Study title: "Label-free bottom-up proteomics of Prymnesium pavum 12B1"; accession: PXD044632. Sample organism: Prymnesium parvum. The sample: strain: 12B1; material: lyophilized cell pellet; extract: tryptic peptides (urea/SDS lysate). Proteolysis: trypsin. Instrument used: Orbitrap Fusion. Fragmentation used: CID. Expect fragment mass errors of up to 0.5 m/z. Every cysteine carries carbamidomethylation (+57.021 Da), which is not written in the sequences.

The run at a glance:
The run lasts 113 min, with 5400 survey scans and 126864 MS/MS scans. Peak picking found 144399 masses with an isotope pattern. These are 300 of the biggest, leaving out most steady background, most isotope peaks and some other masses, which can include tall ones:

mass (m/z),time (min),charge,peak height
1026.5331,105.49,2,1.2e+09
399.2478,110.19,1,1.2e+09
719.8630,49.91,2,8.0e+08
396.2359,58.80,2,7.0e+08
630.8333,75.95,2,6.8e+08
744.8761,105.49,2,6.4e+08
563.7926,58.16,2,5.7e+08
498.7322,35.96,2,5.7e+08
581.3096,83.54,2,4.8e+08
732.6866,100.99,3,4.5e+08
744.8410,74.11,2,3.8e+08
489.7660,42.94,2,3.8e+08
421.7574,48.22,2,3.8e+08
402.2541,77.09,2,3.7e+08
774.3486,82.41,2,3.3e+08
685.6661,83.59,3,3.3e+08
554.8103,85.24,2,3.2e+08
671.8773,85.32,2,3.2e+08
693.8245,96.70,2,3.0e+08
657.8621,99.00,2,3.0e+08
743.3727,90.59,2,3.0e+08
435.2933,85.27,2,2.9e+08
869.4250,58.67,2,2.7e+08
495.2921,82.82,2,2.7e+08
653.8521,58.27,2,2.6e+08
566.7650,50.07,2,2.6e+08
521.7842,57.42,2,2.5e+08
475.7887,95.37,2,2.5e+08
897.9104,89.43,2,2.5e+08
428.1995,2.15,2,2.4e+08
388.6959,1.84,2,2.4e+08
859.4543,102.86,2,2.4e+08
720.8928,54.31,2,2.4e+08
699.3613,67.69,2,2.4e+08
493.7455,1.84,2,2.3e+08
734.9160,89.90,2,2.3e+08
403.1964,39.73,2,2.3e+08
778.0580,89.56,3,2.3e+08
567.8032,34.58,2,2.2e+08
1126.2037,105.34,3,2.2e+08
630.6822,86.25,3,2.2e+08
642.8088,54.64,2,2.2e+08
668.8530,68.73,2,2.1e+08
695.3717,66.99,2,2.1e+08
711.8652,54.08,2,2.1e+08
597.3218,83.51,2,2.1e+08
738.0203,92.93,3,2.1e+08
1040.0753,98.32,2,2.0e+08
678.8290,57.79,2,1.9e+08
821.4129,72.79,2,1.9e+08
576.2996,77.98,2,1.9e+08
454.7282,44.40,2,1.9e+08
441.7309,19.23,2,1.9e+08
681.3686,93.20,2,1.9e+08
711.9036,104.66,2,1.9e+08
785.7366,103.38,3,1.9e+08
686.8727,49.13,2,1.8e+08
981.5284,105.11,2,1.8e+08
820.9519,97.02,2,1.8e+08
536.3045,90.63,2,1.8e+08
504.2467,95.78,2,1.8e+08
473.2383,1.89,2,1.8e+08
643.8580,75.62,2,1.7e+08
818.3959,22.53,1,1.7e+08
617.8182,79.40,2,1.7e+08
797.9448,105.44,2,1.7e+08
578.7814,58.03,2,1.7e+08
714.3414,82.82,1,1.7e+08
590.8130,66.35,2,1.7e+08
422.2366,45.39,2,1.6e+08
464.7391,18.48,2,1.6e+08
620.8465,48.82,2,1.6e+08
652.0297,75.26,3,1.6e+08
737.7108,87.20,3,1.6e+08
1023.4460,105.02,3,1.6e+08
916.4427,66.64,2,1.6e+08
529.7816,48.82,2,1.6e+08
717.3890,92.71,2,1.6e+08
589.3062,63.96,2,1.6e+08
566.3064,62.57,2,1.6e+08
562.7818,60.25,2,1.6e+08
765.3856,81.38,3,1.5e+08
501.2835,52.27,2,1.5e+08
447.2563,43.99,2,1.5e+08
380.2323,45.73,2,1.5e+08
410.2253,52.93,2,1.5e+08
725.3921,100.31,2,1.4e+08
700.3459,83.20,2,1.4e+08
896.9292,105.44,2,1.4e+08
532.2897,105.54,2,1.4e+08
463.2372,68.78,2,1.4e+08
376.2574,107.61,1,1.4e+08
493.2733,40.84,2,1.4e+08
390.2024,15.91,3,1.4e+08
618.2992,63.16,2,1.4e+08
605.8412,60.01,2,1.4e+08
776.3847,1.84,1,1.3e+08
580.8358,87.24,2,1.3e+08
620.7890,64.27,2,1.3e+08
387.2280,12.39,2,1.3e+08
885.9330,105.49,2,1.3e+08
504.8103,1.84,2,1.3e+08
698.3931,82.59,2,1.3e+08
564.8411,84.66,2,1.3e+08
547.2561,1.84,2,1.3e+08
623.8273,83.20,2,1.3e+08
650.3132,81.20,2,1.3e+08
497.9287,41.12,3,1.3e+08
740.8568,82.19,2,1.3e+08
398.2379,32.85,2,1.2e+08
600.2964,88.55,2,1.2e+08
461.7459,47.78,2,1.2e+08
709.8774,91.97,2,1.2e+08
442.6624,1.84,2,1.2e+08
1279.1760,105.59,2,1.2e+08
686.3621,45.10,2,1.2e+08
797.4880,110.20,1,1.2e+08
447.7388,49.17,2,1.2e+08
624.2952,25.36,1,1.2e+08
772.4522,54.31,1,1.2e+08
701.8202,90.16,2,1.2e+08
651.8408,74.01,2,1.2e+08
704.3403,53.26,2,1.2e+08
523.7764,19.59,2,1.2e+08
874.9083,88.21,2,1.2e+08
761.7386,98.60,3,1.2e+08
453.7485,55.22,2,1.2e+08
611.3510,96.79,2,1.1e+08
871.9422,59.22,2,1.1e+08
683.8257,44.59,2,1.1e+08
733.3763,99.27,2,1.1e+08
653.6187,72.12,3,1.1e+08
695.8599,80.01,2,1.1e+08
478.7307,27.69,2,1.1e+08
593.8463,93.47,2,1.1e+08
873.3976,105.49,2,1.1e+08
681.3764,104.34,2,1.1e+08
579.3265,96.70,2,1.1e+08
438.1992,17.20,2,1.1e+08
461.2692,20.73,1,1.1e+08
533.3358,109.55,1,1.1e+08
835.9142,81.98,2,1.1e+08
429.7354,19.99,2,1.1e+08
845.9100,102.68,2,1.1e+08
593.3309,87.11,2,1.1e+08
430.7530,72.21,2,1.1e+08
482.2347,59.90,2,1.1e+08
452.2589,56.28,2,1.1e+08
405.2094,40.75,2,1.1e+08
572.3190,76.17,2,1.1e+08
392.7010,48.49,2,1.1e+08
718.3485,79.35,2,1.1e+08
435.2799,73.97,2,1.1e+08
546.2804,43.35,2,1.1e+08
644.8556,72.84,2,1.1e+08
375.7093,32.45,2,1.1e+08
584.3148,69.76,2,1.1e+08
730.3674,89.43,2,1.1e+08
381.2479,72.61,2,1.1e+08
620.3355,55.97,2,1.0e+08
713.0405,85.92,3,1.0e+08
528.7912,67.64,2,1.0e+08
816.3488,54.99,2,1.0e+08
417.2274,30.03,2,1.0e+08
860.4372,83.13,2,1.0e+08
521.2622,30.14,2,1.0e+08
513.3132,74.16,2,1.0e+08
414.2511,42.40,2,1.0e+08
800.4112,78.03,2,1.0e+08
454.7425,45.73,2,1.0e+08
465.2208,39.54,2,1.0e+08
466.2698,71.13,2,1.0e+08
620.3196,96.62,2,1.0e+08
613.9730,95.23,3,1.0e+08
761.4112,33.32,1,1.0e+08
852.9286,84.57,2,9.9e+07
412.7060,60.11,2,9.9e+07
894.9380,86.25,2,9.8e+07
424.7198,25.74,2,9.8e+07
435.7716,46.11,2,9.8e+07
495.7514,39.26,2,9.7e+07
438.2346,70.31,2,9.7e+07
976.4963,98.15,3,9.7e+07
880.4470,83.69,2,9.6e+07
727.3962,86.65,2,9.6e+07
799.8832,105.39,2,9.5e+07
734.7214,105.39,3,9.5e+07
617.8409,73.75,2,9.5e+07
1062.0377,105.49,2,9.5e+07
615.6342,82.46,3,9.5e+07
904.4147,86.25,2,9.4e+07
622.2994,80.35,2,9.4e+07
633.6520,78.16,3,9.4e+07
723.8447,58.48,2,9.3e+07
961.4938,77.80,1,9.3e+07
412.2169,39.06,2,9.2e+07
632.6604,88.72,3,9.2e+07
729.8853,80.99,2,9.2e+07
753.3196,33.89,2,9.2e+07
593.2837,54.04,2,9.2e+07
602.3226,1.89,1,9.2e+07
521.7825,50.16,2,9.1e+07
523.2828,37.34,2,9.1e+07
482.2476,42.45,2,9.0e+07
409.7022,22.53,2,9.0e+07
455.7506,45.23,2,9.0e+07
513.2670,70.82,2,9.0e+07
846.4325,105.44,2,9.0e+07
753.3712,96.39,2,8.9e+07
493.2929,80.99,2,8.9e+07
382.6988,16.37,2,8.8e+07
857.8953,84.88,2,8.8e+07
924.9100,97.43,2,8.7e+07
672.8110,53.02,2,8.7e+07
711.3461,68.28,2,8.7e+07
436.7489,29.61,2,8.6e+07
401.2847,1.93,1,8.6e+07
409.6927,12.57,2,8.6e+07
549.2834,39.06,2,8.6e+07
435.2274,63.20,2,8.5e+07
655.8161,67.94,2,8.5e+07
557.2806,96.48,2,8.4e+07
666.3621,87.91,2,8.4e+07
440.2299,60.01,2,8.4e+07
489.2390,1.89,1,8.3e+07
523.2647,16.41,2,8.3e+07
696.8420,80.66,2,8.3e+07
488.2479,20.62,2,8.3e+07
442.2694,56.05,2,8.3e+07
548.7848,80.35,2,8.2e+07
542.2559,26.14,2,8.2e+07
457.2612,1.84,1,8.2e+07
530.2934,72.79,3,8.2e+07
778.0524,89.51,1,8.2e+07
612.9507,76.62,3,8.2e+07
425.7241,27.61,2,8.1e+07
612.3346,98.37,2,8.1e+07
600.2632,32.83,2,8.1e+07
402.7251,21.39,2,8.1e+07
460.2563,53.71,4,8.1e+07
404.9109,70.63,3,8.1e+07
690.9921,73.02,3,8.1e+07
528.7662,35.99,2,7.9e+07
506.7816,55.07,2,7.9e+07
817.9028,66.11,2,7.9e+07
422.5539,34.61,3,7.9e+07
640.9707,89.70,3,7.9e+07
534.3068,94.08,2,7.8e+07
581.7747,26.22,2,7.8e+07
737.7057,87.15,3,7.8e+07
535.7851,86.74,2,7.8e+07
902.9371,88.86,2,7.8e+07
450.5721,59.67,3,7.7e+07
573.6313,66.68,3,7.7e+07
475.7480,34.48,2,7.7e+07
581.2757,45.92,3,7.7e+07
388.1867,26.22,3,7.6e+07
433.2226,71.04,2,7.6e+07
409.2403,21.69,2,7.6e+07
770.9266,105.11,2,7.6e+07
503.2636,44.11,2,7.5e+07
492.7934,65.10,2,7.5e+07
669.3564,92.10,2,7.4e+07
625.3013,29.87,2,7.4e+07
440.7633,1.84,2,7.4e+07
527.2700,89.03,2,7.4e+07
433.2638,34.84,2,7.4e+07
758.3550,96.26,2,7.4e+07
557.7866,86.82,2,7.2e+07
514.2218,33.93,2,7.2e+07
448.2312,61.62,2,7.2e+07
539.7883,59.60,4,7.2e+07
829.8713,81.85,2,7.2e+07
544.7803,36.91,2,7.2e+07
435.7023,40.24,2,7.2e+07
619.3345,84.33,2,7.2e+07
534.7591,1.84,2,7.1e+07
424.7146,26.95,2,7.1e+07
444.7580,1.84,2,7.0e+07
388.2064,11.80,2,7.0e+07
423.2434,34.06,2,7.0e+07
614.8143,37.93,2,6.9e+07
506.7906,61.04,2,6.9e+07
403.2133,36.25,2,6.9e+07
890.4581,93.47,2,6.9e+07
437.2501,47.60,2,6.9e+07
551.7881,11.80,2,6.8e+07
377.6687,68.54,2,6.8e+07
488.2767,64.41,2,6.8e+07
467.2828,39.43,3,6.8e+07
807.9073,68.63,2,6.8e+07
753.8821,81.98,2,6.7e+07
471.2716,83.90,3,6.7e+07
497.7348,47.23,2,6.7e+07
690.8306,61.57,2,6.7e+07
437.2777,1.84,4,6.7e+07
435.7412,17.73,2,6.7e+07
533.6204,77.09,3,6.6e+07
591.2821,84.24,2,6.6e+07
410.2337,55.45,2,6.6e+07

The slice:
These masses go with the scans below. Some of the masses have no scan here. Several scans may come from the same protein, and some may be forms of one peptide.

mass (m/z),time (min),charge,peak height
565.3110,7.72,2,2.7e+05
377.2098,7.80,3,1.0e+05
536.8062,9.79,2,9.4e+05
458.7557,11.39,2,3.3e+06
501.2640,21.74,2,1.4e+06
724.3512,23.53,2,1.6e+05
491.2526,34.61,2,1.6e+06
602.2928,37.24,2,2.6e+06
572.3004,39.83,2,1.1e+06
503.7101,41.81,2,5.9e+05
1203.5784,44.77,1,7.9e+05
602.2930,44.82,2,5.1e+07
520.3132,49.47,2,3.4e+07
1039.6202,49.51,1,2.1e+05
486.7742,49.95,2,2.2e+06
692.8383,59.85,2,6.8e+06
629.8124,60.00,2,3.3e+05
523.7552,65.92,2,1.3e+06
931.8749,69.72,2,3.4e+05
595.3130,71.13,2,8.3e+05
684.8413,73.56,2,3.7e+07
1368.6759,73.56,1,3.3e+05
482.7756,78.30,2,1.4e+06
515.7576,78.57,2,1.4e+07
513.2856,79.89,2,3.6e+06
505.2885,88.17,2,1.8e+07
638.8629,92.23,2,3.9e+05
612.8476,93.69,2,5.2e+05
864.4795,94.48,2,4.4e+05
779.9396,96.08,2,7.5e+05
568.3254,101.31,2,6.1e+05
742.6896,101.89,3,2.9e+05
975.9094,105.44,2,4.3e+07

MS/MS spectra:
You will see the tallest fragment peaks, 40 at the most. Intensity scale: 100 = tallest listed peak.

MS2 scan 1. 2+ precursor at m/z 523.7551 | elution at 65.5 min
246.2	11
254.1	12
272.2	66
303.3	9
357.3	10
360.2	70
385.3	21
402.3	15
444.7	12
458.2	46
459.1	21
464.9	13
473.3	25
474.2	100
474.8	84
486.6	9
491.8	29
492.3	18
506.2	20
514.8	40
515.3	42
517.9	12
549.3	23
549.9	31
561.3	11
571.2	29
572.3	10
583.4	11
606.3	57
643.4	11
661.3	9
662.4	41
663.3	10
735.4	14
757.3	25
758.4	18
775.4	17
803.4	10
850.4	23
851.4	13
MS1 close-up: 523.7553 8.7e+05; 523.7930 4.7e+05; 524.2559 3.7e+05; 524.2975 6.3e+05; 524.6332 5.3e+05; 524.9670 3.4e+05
Top hit: VPDWM[+15.9949]LNR (0.99)
From: 40S ribosomal protein S18 (AB1Y20_019930, A0AB34JVX1)
Fragment assignments:
402.3  y3
549.3  y4
735.4  y5
850.4  y6
474.2  y7++
272.2  y2-NH3
385.3  y3-NH3
514.8  parent-H2O++
851.4  y6 isotope

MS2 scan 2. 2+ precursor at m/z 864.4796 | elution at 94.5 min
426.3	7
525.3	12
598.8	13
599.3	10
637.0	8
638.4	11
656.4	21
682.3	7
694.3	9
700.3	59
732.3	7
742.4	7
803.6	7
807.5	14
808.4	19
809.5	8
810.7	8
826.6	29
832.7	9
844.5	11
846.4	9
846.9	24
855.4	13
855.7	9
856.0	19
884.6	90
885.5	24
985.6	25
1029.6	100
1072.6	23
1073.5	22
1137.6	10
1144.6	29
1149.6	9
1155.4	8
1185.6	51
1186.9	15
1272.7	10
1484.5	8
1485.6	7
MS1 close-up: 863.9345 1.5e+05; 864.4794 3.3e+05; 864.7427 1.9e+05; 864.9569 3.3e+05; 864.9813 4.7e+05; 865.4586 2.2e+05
Top hit: VGSVTVISTPPLEMAVK (0.90)
From: Ketoreductase domain-containing protein (AB1Y20_021256, A0AB34JL11)
Fragment assignments:
884.6  y8
985.6  y9
1072.6  y10
1185.6  y11
656.4  b7
844.5  b9
426.3  b5-H2O
525.3  b6-H2O
638.4  b7-H2O
855.4  parent-H2O++
885.5  y8 isotope

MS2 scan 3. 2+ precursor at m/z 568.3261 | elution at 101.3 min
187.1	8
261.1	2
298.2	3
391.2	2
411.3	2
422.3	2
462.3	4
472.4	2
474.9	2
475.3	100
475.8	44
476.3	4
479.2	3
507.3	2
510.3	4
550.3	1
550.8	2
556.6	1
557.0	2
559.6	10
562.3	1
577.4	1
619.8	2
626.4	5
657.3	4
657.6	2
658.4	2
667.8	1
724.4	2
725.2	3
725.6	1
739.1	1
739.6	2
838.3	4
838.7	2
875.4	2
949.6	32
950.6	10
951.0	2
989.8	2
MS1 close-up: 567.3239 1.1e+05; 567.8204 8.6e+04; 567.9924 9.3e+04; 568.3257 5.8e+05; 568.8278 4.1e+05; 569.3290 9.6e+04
Top hit: SVPILFFANK (0.99)
From: ADP-ribosylation factor-like protein 6 (AB1Y20_002300, A0AB34J8J7)
Fragment assignments:
479.2  y4
626.4  y5
949.6  y8
475.3  y8++
187.1  b2
510.3  b5
657.3  b6
462.3  y4-NH3
559.6  parent-H2O++
950.6  y8 isotope

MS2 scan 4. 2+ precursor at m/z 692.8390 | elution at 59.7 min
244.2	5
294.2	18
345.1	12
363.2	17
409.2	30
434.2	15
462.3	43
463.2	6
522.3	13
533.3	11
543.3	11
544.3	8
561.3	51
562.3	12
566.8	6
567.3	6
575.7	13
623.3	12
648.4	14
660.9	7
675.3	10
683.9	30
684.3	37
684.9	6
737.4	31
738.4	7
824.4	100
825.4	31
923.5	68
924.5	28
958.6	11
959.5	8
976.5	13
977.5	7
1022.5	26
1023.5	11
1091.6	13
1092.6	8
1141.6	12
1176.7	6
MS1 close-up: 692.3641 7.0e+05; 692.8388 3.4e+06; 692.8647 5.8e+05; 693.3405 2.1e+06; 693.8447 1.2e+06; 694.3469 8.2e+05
Top hit: FSQVVSNTLDM[+15.9949]K (0.99)
From: 40S ribosomal protein S18 (AB1Y20_019930, A0AB34JVX1)
Fragment assignments:
294.2  y2
409.2  y3
522.3  y4
623.3  y5
737.4  y6
824.4  y7
923.5  y8
1022.5  y9
575.7  y10++
363.2  b3
462.3  b4
561.3  b5
648.4  b6
976.5  b9
1091.6  b10
566.8  y10-H2O++
345.1  b3-H2O
543.3  b5-H2O
958.6  b9-H2O
434.2  a4
533.3  a5
683.9  parent-H2O++
463.2  b4 isotope
562.3  b5 isotope
738.4  y6 isotope
825.4  y7 isotope
924.5  y8 isotope
977.5  b9 isotope
1023.5  y9 isotope
1092.6  b10 isotope

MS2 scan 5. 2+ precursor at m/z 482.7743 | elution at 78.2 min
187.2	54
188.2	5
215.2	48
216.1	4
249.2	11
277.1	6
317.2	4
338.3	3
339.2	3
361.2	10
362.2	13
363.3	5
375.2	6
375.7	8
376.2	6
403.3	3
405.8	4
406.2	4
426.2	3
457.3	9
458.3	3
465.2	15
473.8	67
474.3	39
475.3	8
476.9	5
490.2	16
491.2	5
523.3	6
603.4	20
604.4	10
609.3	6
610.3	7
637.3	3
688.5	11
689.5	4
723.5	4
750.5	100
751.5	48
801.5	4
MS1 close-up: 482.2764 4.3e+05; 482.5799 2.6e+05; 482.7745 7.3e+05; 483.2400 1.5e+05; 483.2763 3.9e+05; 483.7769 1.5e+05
Top hit: TLFLESVR (0.98)
From: Trafficking protein particle complex subunit 13 N-terminal domain-containing protein (AB1Y20_018080, A0AB34JMI1)
Fragment assignments:
361.2  y3
490.2  y4
603.4  y5
750.5  y6
215.2  b2
362.2  b3
475.3  b4
604.4  b5
457.3  b4-H2O
187.2  a2
473.8  parent-H2O++
458.3  b4-H2O isotope
491.2  y4 isotope
751.5  y6 isotope

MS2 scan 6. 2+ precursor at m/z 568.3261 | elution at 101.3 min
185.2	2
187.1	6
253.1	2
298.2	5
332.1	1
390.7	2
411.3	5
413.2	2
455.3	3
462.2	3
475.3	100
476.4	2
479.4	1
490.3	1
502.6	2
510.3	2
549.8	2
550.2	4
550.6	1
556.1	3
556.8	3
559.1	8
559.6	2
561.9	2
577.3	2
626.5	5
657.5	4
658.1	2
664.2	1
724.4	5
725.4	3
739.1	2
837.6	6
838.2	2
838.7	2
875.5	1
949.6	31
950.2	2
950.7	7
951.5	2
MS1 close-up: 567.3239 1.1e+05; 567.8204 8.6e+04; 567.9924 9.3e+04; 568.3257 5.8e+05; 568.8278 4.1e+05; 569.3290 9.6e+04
The same precursor as scan 3 and at about the same time. Shared peaks include scan 3's b2, b5, b6, y5, y8 and y8++.
Top hit: SVPILFFANK (0.99)
From: ADP-ribosylation factor-like protein 6 (AB1Y20_002300, A0AB34J8J7)
Fragment assignments:
626.5  y5
949.6  y8
475.3  y8++
187.1  b2
510.3  b5
657.5  b6
462.2  y4-NH3
559.1  parent-H2O++

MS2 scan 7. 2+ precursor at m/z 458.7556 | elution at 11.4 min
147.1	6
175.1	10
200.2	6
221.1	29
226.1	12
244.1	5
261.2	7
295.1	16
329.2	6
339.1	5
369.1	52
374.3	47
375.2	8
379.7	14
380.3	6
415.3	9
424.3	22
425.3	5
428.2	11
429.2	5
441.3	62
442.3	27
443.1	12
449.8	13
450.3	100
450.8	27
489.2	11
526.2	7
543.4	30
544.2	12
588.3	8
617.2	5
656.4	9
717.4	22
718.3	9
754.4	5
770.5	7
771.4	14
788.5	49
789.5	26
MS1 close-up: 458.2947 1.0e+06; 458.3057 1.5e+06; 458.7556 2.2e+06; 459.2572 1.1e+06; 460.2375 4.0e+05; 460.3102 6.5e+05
Top hit: KAEVDLNK (0.99)
From: 40S ribosomal protein S18 (AB1Y20_019930, A0AB34JVX1)
Fragment assignments:
147.1  y1
261.2  y2
374.3  y3
489.2  y4
588.3  y5
717.4  y6
788.5  y7
200.2  b2
329.2  b3
428.2  b4
543.4  b5
656.4  b6
244.1  y2-NH3
771.4  y7-NH3
526.2  b5-NH3
449.8  parent-H2O++
375.2  y3 isotope
544.2  b5 isotope
718.3  y6 isotope
789.5  y7 isotope

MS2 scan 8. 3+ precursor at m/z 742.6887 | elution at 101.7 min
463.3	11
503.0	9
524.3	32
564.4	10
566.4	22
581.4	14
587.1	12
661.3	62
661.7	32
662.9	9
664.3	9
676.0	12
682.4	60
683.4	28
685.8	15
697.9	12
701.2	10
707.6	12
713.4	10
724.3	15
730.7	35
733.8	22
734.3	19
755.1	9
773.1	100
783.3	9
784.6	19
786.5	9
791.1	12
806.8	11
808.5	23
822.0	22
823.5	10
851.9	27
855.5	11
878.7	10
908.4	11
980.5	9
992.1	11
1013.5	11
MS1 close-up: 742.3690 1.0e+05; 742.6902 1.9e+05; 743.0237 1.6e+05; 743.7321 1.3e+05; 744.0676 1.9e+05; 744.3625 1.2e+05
Top hit: AEPLLGTPYTCSQFPNFQR (0.99)
From: Inositol-pentakisphosphate 2-kinase (AB1Y20_010248, A0AB34K7F4)
Fragment assignments:
564.4  y4
661.3  y5
808.5  y6
724.3  y11++
773.1  y12++
851.9  y14++
908.4  y15++
1013.5  y17++
524.3  b5
581.4  b6
682.4  b7
783.3  b14++
683.4  b7 isotope

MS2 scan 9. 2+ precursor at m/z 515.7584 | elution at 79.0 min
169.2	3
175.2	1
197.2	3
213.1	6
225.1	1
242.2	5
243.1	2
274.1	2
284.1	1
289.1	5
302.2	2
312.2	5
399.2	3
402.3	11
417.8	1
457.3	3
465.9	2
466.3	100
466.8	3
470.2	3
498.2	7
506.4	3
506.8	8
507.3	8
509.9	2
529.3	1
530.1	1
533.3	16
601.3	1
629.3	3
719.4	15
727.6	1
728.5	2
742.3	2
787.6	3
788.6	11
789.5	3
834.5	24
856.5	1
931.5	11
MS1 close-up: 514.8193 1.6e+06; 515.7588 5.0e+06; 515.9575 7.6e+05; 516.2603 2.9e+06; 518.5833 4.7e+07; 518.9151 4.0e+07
Relative to scan 1, the neutral mass is about 15.99 Da lighter. The peaks in common include that scan's y3. Shifted by that mass, divided by the ion's charge: that scan's y4 to 533.3, y5 to 719.4, y6 to 834.5, y7++ to 466.3.
Top hit: VPDWMLNR (0.99)
From: 40S ribosomal protein S18 (AB1Y20_019930, A0AB34JVX1)
Fragment assignments:
175.2  y1
289.1  y2
402.3  y3
533.3  y4
719.4  y5
834.5  y6
931.5  y7
466.3  y7++
197.2  b2
312.2  b3
498.2  b4
629.3  b5
742.3  b6
457.3  y7-H2O++
169.2  a2
470.2  a4
506.8  parent-H2O++

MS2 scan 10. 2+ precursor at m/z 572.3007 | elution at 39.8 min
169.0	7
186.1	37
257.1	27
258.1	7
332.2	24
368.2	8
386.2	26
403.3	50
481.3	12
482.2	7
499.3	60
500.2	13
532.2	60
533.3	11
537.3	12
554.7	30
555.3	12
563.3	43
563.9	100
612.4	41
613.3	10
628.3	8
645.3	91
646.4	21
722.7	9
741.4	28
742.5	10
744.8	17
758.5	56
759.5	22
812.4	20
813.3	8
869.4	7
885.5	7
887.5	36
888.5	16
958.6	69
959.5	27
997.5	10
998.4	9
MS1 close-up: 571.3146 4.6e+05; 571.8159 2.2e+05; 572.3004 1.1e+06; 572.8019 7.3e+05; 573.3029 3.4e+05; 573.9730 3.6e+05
Top hit: GQAEILEAGQK (0.99)
From: Uncharacterized protein (AB1Y20_021392, A0AB34JLY6)
Fragment assignments:
332.2  y3
403.3  y4
532.2  y5
645.3  y6
758.5  y7
887.5  y8
958.6  y9
186.1  b2
257.1  b3
386.2  b4
499.3  b5
612.4  b6
741.4  b7
812.4  b8
869.4  b9
997.5  b10
628.3  y6-NH3
169.0  b2-NH3
368.2  b4-H2O
481.3  b5-H2O
563.3  parent-H2O++
500.2  b5 isotope
533.3  y5 isotope
613.3  b6 isotope
646.4  y6 isotope
742.5  b7 isotope
759.5  y7 isotope
813.3  b8 isotope
888.5  y8 isotope
959.5  y9 isotope

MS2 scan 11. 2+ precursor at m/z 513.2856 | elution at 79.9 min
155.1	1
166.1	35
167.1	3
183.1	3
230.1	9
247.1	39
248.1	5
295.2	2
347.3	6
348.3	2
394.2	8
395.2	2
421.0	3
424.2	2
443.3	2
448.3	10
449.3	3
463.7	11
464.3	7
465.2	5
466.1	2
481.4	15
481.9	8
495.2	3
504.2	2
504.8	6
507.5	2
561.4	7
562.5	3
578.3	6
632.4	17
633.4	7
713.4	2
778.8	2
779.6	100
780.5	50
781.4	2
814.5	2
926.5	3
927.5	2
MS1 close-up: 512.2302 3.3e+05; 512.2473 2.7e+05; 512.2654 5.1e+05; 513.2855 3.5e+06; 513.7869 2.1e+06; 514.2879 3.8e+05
Top hit: VM[+15.9949]FALTSIK (0.99)
From: 40S ribosomal protein S18 (AB1Y20_019930, A0AB34JVX1)
Fragment assignments:
347.3  y3
448.3  y4
561.4  y5
632.4  y6
779.6  y7
926.5  y8
463.7  y8++
247.1  b2
394.2  b3
465.2  b4
578.3  b5
230.1  b2-NH3
395.2  b3 isotope
449.3  y4 isotope
466.1  b4 isotope
562.5  y5 isotope
633.4  y6 isotope
780.5  y7 isotope
927.5  y8 isotope

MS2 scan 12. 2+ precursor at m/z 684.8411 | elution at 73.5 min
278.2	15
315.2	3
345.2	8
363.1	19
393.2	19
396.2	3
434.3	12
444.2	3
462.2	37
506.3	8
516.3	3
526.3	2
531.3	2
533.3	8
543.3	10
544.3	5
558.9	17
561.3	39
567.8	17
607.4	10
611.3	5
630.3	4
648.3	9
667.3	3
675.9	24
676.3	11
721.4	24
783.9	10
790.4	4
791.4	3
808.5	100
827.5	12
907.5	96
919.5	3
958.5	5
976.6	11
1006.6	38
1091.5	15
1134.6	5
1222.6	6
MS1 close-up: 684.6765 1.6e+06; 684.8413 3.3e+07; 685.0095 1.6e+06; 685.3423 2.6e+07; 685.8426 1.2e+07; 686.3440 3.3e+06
Compared with scan 4, the neutral mass is about 16.00 Da lighter. Shared peaks include that scan's b3, b4, b5, b6, b9 and b10. Shifted by that mass: that scan's y2 to 278.2, y3 to 393.2, y4 to 506.3, y5 to 607.4, y6 to 721.4.
Top hit: FSQVVSNTLDMK (0.99)
From: 40S ribosomal protein S18 (AB1Y20_019930, A0AB34JVX1)
Fragment assignments:
278.2  y2
393.2  y3
506.3  y4
607.4  y5
721.4  y6
808.5  y7
907.5  y8
1006.6  y9
1134.6  y10
567.8  y10++
611.3  y11++
363.1  b3
462.2  b4
561.3  b5
648.3  b6
976.6  b9
1091.5  b10
1222.6  b11
790.4  y7-H2O
558.9  y10-H2O++
345.2  b3-H2O
444.2  b4-H2O
543.3  b5-H2O
630.3  b6-H2O
958.5  b9-H2O
434.3  a4
533.3  a5
675.9  parent-H2O++

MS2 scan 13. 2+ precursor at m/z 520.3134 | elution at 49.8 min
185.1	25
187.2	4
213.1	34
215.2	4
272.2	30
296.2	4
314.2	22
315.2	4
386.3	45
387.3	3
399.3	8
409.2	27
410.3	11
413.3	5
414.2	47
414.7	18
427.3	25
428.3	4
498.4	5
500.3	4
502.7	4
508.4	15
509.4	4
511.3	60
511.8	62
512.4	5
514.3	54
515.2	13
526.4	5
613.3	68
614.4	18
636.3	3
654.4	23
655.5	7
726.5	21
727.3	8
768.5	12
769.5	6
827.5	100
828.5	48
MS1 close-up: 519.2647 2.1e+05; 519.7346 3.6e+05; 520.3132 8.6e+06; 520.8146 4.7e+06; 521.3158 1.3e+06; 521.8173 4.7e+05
Top hit: LVTIVQNPR (0.99)
From: 40S ribosomal protein S18 (AB1Y20_019930, A0AB34JVX1)
Fragment assignments:
272.2  y2
386.3  y3
514.3  y4
613.3  y5
726.5  y6
827.5  y7
414.2  y7++
213.1  b2
314.2  b3
427.3  b4
526.4  b5
654.4  b6
768.5  b7
296.2  b3-H2O
409.2  b4-H2O
508.4  b5-H2O
636.3  b6-H2O
185.1  a2
399.3  a4
498.4  a5
511.3  parent-H2O++
387.3  y3 isotope
410.3  b4-H2O isotope
428.3  b4 isotope
509.4  b5-H2O isotope
515.2  y4 isotope
614.4  y5 isotope
655.5  b6 isotope
727.3  y6 isotope
769.5  b7 isotope
828.5  y7 isotope

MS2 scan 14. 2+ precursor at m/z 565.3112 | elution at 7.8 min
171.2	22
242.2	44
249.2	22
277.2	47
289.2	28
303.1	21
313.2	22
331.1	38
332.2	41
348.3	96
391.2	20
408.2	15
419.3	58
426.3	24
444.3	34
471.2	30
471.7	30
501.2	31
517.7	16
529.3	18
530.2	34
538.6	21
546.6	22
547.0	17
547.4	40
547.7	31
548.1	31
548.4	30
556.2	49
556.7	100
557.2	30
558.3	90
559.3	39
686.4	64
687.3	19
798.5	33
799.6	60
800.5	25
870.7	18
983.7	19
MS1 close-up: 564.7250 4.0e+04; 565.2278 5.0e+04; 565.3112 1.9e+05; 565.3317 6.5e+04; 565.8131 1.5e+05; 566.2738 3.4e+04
Top hit: STAALKPEGQK (0.99)
From: Uncharacterized protein (AB1Y20_021392, A0AB34JLY6)
Fragment assignments:
332.2  y3
558.3  y5
686.4  y6
799.6  y7
870.7  y8
331.1  b4
444.3  b5
798.5  b8
983.7  b10
171.2  b2-H2O
242.2  b3-H2O
313.2  b4-H2O
426.3  b5-H2O
303.1  a4
556.7  parent-H2O++
559.3  y5 isotope
687.3  y6 isotope
800.5  y7 isotope

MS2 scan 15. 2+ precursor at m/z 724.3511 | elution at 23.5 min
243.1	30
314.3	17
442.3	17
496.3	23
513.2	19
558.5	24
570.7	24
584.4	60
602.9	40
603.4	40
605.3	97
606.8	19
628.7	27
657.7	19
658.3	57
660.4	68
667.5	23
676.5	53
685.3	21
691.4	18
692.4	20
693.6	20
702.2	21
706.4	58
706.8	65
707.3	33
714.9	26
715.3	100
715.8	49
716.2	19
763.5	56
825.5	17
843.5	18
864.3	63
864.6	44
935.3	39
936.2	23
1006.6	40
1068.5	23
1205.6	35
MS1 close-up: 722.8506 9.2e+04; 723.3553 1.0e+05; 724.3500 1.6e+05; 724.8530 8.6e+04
Top hit: LEAQAATSASEQNK (0.99)
From: Protein HIRA (AB1Y20_012791, A0AB34IJM0)
Fragment assignments:
605.3  y5
676.5  y6
763.5  y7
864.3  y8
935.3  y9
1006.6  y10
1205.6  y12
603.4  y12++
243.1  b2
314.3  b3
442.3  b4
513.2  b5
584.4  b6
685.3  b7
843.5  b9
496.3  b5-NH3
667.5  b7-H2O
825.5  b9-H2O
715.3  parent-H2O++
936.2  y9 isotope

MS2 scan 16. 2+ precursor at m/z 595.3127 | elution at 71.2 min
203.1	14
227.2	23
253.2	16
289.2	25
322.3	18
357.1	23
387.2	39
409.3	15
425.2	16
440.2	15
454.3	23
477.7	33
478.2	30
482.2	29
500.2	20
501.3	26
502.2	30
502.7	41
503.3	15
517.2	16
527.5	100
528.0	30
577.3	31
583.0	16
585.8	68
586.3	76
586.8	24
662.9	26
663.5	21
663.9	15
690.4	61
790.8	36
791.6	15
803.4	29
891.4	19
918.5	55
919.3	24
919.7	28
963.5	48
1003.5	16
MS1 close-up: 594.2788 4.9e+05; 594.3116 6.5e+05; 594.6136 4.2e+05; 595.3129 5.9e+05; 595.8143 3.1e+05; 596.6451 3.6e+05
Top hit: ILCIGLDNSGK (0.65)
From: ADP-ribosylation factor-like protein 6 (AB1Y20_002300, A0AB34J8J7), if the peptide is right
Fragment assignments:
690.4  y7
803.4  y8
963.5  y9
227.2  b2
387.2  b3
500.2  b4
482.2  y9++ or b4-H2O
586.3  parent-H2O++

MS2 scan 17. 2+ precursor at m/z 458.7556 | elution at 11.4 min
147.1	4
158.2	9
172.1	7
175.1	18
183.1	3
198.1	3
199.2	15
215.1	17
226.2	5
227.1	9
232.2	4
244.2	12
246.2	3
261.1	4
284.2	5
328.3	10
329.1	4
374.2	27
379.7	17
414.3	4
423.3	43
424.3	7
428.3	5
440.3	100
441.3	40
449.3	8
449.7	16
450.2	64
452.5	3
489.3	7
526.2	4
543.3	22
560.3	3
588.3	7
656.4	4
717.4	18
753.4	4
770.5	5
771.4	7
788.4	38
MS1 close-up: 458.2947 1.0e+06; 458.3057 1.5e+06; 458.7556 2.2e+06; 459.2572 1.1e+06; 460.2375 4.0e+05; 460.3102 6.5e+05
Same precursor as scan 7 and at about the same time. Shared peaks include that scan's b6, y1, y2, y3, y4, y5, y6 and y7.
Top hit: KAEVDLNK (0.99)
From: 40S ribosomal protein S18 (AB1Y20_019930, A0AB34JVX1)
Fragment assignments:
147.1  y1
261.1  y2
374.2  y3
489.3  y4
588.3  y5
717.4  y6
788.4  y7
428.3  b4
215.1  b4++
543.3  b5
656.4  b6
244.2  y2-NH3
771.4  y7-NH3
183.1  b2-NH3
526.2  b5-NH3
753.4  b7-NH3
172.1  a2
450.2  parent-H2O++

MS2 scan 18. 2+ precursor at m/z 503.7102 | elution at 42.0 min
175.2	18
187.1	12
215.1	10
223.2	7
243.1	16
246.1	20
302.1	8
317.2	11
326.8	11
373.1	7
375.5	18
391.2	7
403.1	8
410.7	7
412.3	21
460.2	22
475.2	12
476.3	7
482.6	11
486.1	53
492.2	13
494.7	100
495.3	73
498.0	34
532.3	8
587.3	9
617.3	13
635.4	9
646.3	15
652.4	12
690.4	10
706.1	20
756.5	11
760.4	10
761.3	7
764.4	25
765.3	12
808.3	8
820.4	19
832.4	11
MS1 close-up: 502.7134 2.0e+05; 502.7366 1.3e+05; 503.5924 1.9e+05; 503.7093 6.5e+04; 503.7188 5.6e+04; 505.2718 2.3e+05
Top hit: not identified

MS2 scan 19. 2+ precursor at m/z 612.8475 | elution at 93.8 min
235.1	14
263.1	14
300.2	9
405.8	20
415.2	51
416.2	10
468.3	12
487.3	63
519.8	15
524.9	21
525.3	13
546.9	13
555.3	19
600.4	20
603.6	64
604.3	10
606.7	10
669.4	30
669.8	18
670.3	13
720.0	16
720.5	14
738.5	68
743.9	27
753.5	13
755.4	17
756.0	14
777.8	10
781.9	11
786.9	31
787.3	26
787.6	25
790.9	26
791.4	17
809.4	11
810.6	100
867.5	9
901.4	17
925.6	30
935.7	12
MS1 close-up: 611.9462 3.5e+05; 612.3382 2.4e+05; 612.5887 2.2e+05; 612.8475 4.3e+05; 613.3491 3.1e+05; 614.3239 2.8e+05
Top hit: ADIDPLIAQLR (0.99)
From: Terpene cyclase/mutase family member (AB1Y20_003746, A0AB34J7H5)
Fragment assignments:
487.3  y4
600.4  y5
810.6  y7
405.8  y7++
925.6  y8
300.2  b3
415.2  b4
738.5  b7
809.4  b8
791.4  b8-H2O
603.6  parent-H2O++

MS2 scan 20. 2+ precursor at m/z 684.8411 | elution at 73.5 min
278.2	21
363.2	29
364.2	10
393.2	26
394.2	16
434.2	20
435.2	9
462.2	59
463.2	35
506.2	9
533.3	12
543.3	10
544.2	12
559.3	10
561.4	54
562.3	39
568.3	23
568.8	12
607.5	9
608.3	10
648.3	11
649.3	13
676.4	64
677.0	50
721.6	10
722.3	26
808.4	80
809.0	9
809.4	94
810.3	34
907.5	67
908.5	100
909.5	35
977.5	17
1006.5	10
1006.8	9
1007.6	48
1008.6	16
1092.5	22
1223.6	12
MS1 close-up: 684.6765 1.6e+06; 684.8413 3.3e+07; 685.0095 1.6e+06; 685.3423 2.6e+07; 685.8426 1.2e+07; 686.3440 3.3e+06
The same precursor as scan 12 and at about the same time. Shared peaks include that scan's b6, y2, y3, y4, y5, y7, y8 and y9.
Top hit: FSQVVSNTLDMK (0.99)
From: 40S ribosomal protein S18 (AB1Y20_019930, A0AB34JVX1)
Fragment assignments:
278.2  y2
393.2  y3
506.2  y4
607.5  y5
808.4  y7
907.5  y8
1006.5  y9
568.3  y10++
363.2  b3
462.2  b4
561.4  b5
648.3  b6
543.3  b5-H2O
544.2  b5-NH3
434.2  a4
533.3  a5
364.2  b3 isotope

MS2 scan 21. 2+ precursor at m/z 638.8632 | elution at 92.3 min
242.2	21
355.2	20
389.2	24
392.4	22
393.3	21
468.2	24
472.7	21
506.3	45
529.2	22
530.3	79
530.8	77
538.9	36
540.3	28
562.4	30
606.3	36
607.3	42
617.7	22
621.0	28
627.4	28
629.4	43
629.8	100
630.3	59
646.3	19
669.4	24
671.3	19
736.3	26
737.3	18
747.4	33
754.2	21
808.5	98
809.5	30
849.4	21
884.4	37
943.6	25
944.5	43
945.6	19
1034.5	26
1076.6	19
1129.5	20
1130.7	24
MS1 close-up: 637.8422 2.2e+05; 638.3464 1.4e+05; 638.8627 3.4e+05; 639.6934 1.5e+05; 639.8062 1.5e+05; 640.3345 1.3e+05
Top hit: SLSQNLQLFVK (0.99)
From: E3 UFM1-protein ligase 1 homolog (AB1Y20_014859, A0AB34JW52)
Fragment assignments:
506.3  y4
747.4  y6
1076.6  y9
538.9  y9++
530.3  b5
884.4  b8
1130.7  b10
629.8  parent-H2O++

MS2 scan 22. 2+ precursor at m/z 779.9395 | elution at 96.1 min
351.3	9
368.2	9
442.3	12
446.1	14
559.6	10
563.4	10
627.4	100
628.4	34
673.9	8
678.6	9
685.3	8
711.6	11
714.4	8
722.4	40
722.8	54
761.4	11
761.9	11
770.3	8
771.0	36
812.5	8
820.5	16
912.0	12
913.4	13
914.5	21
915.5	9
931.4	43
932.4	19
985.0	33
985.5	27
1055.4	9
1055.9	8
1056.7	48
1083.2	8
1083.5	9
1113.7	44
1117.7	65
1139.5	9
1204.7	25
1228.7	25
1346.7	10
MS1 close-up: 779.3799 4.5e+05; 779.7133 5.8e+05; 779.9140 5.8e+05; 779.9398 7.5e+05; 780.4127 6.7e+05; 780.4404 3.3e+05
Top hit: LVAASPSISSLLSTGR (0.90)
From: E3 UFM1-protein ligase 1 homolog (AB1Y20_014859, A0AB34JW52)
Fragment assignments:
820.5  y8
1117.7  y11
559.6  y11++
1204.7  y12
1346.7  y14
673.9  y14++
442.3  b5
913.4  b10
1139.5  b12
714.4  y15-H2O++
771.0  parent-H2O++

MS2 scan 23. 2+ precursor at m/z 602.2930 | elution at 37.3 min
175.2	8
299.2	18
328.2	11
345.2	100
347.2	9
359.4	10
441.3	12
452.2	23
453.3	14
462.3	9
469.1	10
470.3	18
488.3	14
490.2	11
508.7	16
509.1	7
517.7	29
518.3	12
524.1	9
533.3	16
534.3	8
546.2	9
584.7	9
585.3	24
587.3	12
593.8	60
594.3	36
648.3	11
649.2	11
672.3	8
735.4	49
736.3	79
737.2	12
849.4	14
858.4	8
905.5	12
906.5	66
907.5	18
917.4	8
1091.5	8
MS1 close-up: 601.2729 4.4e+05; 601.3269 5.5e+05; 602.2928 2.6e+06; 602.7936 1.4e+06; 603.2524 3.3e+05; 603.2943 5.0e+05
Top hit: LGQGLSDADAEK (0.99)
From: Ribulose-phosphate 3-epimerase (AB1Y20_018421, A0AB34JQN3)
Fragment assignments:
347.2  y3
462.3  y4
533.3  y5
648.3  y6
735.4  y7
905.5  y9
546.2  y11++
299.2  b3
452.2  b5-NH3
328.2  a4
441.3  a5
594.3  parent-NH3++

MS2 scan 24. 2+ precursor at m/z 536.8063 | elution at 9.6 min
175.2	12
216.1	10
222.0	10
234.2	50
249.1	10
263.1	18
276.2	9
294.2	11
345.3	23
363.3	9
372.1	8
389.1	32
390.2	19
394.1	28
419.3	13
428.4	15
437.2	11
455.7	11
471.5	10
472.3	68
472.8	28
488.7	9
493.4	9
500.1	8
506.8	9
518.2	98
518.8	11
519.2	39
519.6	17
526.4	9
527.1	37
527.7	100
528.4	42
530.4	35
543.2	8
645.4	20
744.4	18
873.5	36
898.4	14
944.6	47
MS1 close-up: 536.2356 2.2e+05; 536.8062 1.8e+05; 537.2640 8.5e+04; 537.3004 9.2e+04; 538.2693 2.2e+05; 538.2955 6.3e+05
Compared with scan 7, the neutral mass is about 156.10 Da heavier. Shared peaks include scan 7's b4 and b5. Shifted by that mass: that scan's y3 to 530.4 (y4 here), y4 to 645.4 (y5 here), y5 to 744.4 (y6 here), y6 to 873.5 (y7 here), y7 to 944.6 (y8 here).
Top hit: KAEVDLNKR (0.99)
From: 40S ribosomal protein S18 (AB1Y20_019930, A0AB34JVX1)
Fragment assignments:
175.2  y1
530.4  y4
645.4  y5
744.4  y6
873.5  y7
437.2  y7++
944.6  y8
472.8  y8++
428.4  b4
543.2  b5
898.4  b8
526.4  b5-NH3
527.7  parent-H2O++

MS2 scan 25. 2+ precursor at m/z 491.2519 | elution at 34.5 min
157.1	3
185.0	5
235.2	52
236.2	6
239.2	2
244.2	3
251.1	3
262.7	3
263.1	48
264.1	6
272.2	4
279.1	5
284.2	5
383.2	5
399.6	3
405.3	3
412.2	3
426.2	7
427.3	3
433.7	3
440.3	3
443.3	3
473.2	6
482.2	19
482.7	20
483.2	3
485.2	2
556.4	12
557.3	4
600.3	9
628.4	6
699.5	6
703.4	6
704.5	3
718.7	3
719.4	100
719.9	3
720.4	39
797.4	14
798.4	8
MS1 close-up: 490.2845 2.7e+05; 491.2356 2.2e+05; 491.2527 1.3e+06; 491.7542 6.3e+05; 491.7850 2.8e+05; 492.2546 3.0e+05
Top hit: YVYGSPAPK (0.95)
From: VOC domain-containing protein (AB1Y20_006655, A0AB34IZ03)
Fragment assignments:
244.2  y2
412.2  y4
556.4  y6
719.4  y7
263.1  b2
426.2  b3
235.2  a2
557.3  y6 isotope

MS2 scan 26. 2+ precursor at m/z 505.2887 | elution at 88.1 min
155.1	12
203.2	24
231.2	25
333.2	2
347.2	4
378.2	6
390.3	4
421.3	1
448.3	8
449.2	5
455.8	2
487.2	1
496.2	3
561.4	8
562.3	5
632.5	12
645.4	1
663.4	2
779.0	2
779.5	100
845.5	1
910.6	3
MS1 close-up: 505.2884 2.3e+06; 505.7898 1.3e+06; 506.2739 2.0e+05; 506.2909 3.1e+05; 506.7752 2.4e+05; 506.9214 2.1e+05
Compared with scan 11, the neutral mass is about 15.99 Da lighter. The peaks in common include scan 11's y3, y4, y5, y6 and y7. Shifted by that mass: scan 11's b2 to 231.2, b3 to 378.2, b4 to 449.2, b5 to 562.3, y8 to 910.6.
Top hit: VMFALTSIK (0.99)
From: 40S ribosomal protein S18 (AB1Y20_019930, A0AB34JVX1)
Fragment assignments:
347.2  y3
448.3  y4
561.4  y5
632.5  y6
779.5  y7
390.3  y7++
910.6  y8
231.2  b2
378.2  b3
449.2  b4
562.3  b5
663.4  b6
645.4  b6-H2O
845.5  b8-H2O
203.2  a2
496.2  parent-H2O++

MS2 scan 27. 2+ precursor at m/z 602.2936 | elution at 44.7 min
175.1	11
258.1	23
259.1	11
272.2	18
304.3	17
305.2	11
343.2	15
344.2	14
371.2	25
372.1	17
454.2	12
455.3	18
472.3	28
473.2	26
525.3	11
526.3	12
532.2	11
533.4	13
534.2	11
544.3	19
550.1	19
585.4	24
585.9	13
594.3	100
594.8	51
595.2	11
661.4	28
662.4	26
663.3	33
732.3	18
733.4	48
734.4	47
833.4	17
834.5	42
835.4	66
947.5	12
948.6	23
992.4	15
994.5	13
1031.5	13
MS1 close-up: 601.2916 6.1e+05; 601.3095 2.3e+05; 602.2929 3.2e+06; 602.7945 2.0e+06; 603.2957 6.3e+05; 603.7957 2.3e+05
Top hit: AGELTAEEVER (0.99)
From: 40S ribosomal protein S18 (AB1Y20_019930, A0AB34JVX1)
Fragment assignments:
175.1  y1
304.3  y2
532.2  y4
661.4  y5
732.3  y6
833.4  y7
258.1  b3
371.2  b4
472.3  b5
454.2  b5-H2O
525.3  b6-H2O
343.2  a4

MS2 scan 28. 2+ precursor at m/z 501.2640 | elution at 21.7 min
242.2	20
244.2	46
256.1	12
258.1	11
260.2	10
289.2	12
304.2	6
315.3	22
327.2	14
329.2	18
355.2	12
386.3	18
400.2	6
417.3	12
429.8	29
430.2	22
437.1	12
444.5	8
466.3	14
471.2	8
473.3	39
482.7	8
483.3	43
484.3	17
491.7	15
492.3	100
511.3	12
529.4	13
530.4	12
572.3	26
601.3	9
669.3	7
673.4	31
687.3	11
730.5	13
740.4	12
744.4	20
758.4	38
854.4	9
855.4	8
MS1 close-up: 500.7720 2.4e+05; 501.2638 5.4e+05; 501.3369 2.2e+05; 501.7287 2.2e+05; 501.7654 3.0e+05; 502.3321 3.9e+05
Top hit: GAEATVSAAPK (0.99)
From: Uncharacterized protein (AB1Y20_021392, A0AB34JLY6)
Fragment assignments:
244.2  y2
315.3  y3
386.3  y4
473.3  y5
572.3  y6
673.4  y7
744.4  y8
258.1  b3
329.2  b4
430.2  b5
529.4  b6
687.3  b8
758.4  b9
511.3  b6-H2O
669.3  b8-H2O
740.4  b9-H2O
492.3  parent-H2O++

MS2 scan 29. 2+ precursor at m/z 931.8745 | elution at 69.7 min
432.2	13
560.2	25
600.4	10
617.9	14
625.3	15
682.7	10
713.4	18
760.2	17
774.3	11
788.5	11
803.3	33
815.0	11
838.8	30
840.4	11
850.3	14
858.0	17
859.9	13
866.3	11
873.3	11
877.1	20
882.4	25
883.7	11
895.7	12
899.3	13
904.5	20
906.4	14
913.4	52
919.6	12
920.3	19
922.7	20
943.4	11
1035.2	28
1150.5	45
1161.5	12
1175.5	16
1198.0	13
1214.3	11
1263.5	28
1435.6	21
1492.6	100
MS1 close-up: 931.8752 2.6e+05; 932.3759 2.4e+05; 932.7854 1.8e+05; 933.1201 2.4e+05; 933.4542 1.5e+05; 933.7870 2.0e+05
Top hit: DAALGGDLDDDDDDEVGR (0.90)
From: E3 UFM1-protein ligase 1 homolog (AB1Y20_014859, A0AB34JW52)
Fragment assignments:
920.3  y8
1150.5  y10
1263.5  y11
1435.6  y13
1492.6  y14
803.3  y15++
838.8  y16++
600.4  b7
713.4  b8
943.4  b10

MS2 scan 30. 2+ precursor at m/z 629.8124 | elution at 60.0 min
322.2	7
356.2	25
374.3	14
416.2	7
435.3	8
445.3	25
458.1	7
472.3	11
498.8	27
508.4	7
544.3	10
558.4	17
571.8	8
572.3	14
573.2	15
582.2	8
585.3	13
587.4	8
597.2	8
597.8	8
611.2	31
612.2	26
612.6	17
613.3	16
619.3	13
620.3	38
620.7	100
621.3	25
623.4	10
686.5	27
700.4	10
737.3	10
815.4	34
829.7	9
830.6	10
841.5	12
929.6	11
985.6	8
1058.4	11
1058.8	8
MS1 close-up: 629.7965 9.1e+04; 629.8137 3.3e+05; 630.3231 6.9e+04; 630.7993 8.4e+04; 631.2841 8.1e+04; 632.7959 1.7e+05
Top hit: AEGDAEGAIANLK (0.99)
From: peptidylprolyl isomerase (AB1Y20_022970, A0AB34JES7)
Fragment assignments:
374.3  y3
445.3  y4
558.4  y5
686.5  y7
815.4  y8
1058.4  y11
573.2  b6
356.2  y3-H2O
416.2  a5
620.7  parent-H2O++

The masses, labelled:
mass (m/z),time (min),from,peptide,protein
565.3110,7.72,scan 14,STAALKPEGQK,Uncharacterized protein (A0AB34JLY6)
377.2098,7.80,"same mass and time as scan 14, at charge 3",STAALKPEGQK,Uncharacterized protein (A0AB34JLY6)
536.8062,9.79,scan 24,KAEVDLNKR,40S ribosomal protein S18 (A0AB34JVX1)
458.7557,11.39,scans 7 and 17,KAEVDLNK,40S ribosomal protein S18 (A0AB34JVX1)
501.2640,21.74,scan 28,GAEATVSAAPK,Uncharacterized protein (A0AB34JLY6)
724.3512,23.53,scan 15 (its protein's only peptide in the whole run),LEAQAATSASEQNK,Protein HIRA (A0AB34IJM0) (rests on one peptide)
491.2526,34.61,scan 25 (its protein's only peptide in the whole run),YVYGSPAPK,VOC domain-containing protein (A0AB34IZ03) (rests on one peptide)
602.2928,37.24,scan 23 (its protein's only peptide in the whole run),LGQGLSDADAEK,Ribulose-phosphate 3-epimerase (A0AB34JQN3) (rests on one peptide)
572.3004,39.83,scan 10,GQAEILEAGQK,Uncharacterized protein (A0AB34JLY6)
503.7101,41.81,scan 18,not assigned,-
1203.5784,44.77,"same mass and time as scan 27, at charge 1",AGELTAEEVER,40S ribosomal protein S18 (A0AB34JVX1)
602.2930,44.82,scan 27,AGELTAEEVER,40S ribosomal protein S18 (A0AB34JVX1)
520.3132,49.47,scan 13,LVTIVQNPR,40S ribosomal protein S18 (A0AB34JVX1)
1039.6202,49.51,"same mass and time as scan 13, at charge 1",LVTIVQNPR,40S ribosomal protein S18 (A0AB34JVX1)
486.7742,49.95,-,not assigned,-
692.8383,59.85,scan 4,FSQVVSNTLDM[+15.9949]K,40S ribosomal protein S18 (A0AB34JVX1)
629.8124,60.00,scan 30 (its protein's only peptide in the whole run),AEGDAEGAIANLK,peptidylprolyl isomerase (A0AB34JES7) (rests on one peptide)
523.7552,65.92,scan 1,VPDWM[+15.9949]LNR,40S ribosomal protein S18 (A0AB34JVX1)
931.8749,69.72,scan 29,DAALGGDLDDDDDDEVGR,E3 UFM1-protein ligase 1 homolog (A0AB34JW52)
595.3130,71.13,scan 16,ILCIGLDNSGK (uncertain),"ADP-ribosylation factor-like protein 6 (A0AB34J8J7), if the peptide is right"
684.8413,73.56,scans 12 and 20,FSQVVSNTLDMK,40S ribosomal protein S18 (A0AB34JVX1)
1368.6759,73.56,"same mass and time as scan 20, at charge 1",FSQVVSNTLDMK,40S ribosomal protein S18 (A0AB34JVX1)
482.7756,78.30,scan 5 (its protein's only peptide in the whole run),TLFLESVR,Trafficking protein particle complex subunit 13 N-terminal domain-containing protein (A0AB34JMI1) (rests on one peptide)
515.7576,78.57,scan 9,VPDWMLNR,40S ribosomal protein S18 (A0AB34JVX1)
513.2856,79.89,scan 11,VM[+15.9949]FALTSIK,40S ribosomal protein S18 (A0AB34JVX1)
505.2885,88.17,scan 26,VMFALTSIK,40S ribosomal protein S18 (A0AB34JVX1)
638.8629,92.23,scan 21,SLSQNLQLFVK,E3 UFM1-protein ligase 1 homolog (A0AB34JW52)
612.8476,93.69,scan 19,ADIDPLIAQLR,Terpene cyclase/mutase family member (A0AB34J7H5)
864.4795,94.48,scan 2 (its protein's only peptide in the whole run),VGSVTVISTPPLEMAVK,Ketoreductase domain-containing protein (A0AB34JL11) (rests on one peptide)
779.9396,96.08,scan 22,LVAASPSISSLLSTGR,E3 UFM1-protein ligase 1 homolog (A0AB34JW52)
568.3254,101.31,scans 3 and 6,SVPILFFANK,ADP-ribosylation factor-like protein 6 (A0AB34J8J7)
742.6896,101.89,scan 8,AEPLLGTPYTCSQFPNFQR,Inositol-pentakisphosphate 2-kinase (A0AB34K7F4)
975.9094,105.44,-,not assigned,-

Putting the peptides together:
- Scans 1, 4, 7, 9, 11, 12, 13, 17, 20, 24, 26 and 27: 7 peptides of 40S ribosomal protein S18 (AB1Y20_019930, A0AB34JVX1). These scans cover residues 27-35, 48-76, 80-87 and 96-107 of its 154 residues.
- Scans 10, 14 and 28: 3 peptides of Uncharacterized protein (AB1Y20_021392, A0AB34JLY6). These scans cover residues 464-474, 509-519 and 618-628 of its 769 residues.
- Scans 21, 22 and 29: 3 peptides of E3 UFM1-protein ligase 1 homolog (AB1Y20_014859, A0AB34JW52). These scans cover residues 333-348, 445-462 and 558-568 of its 786 residues.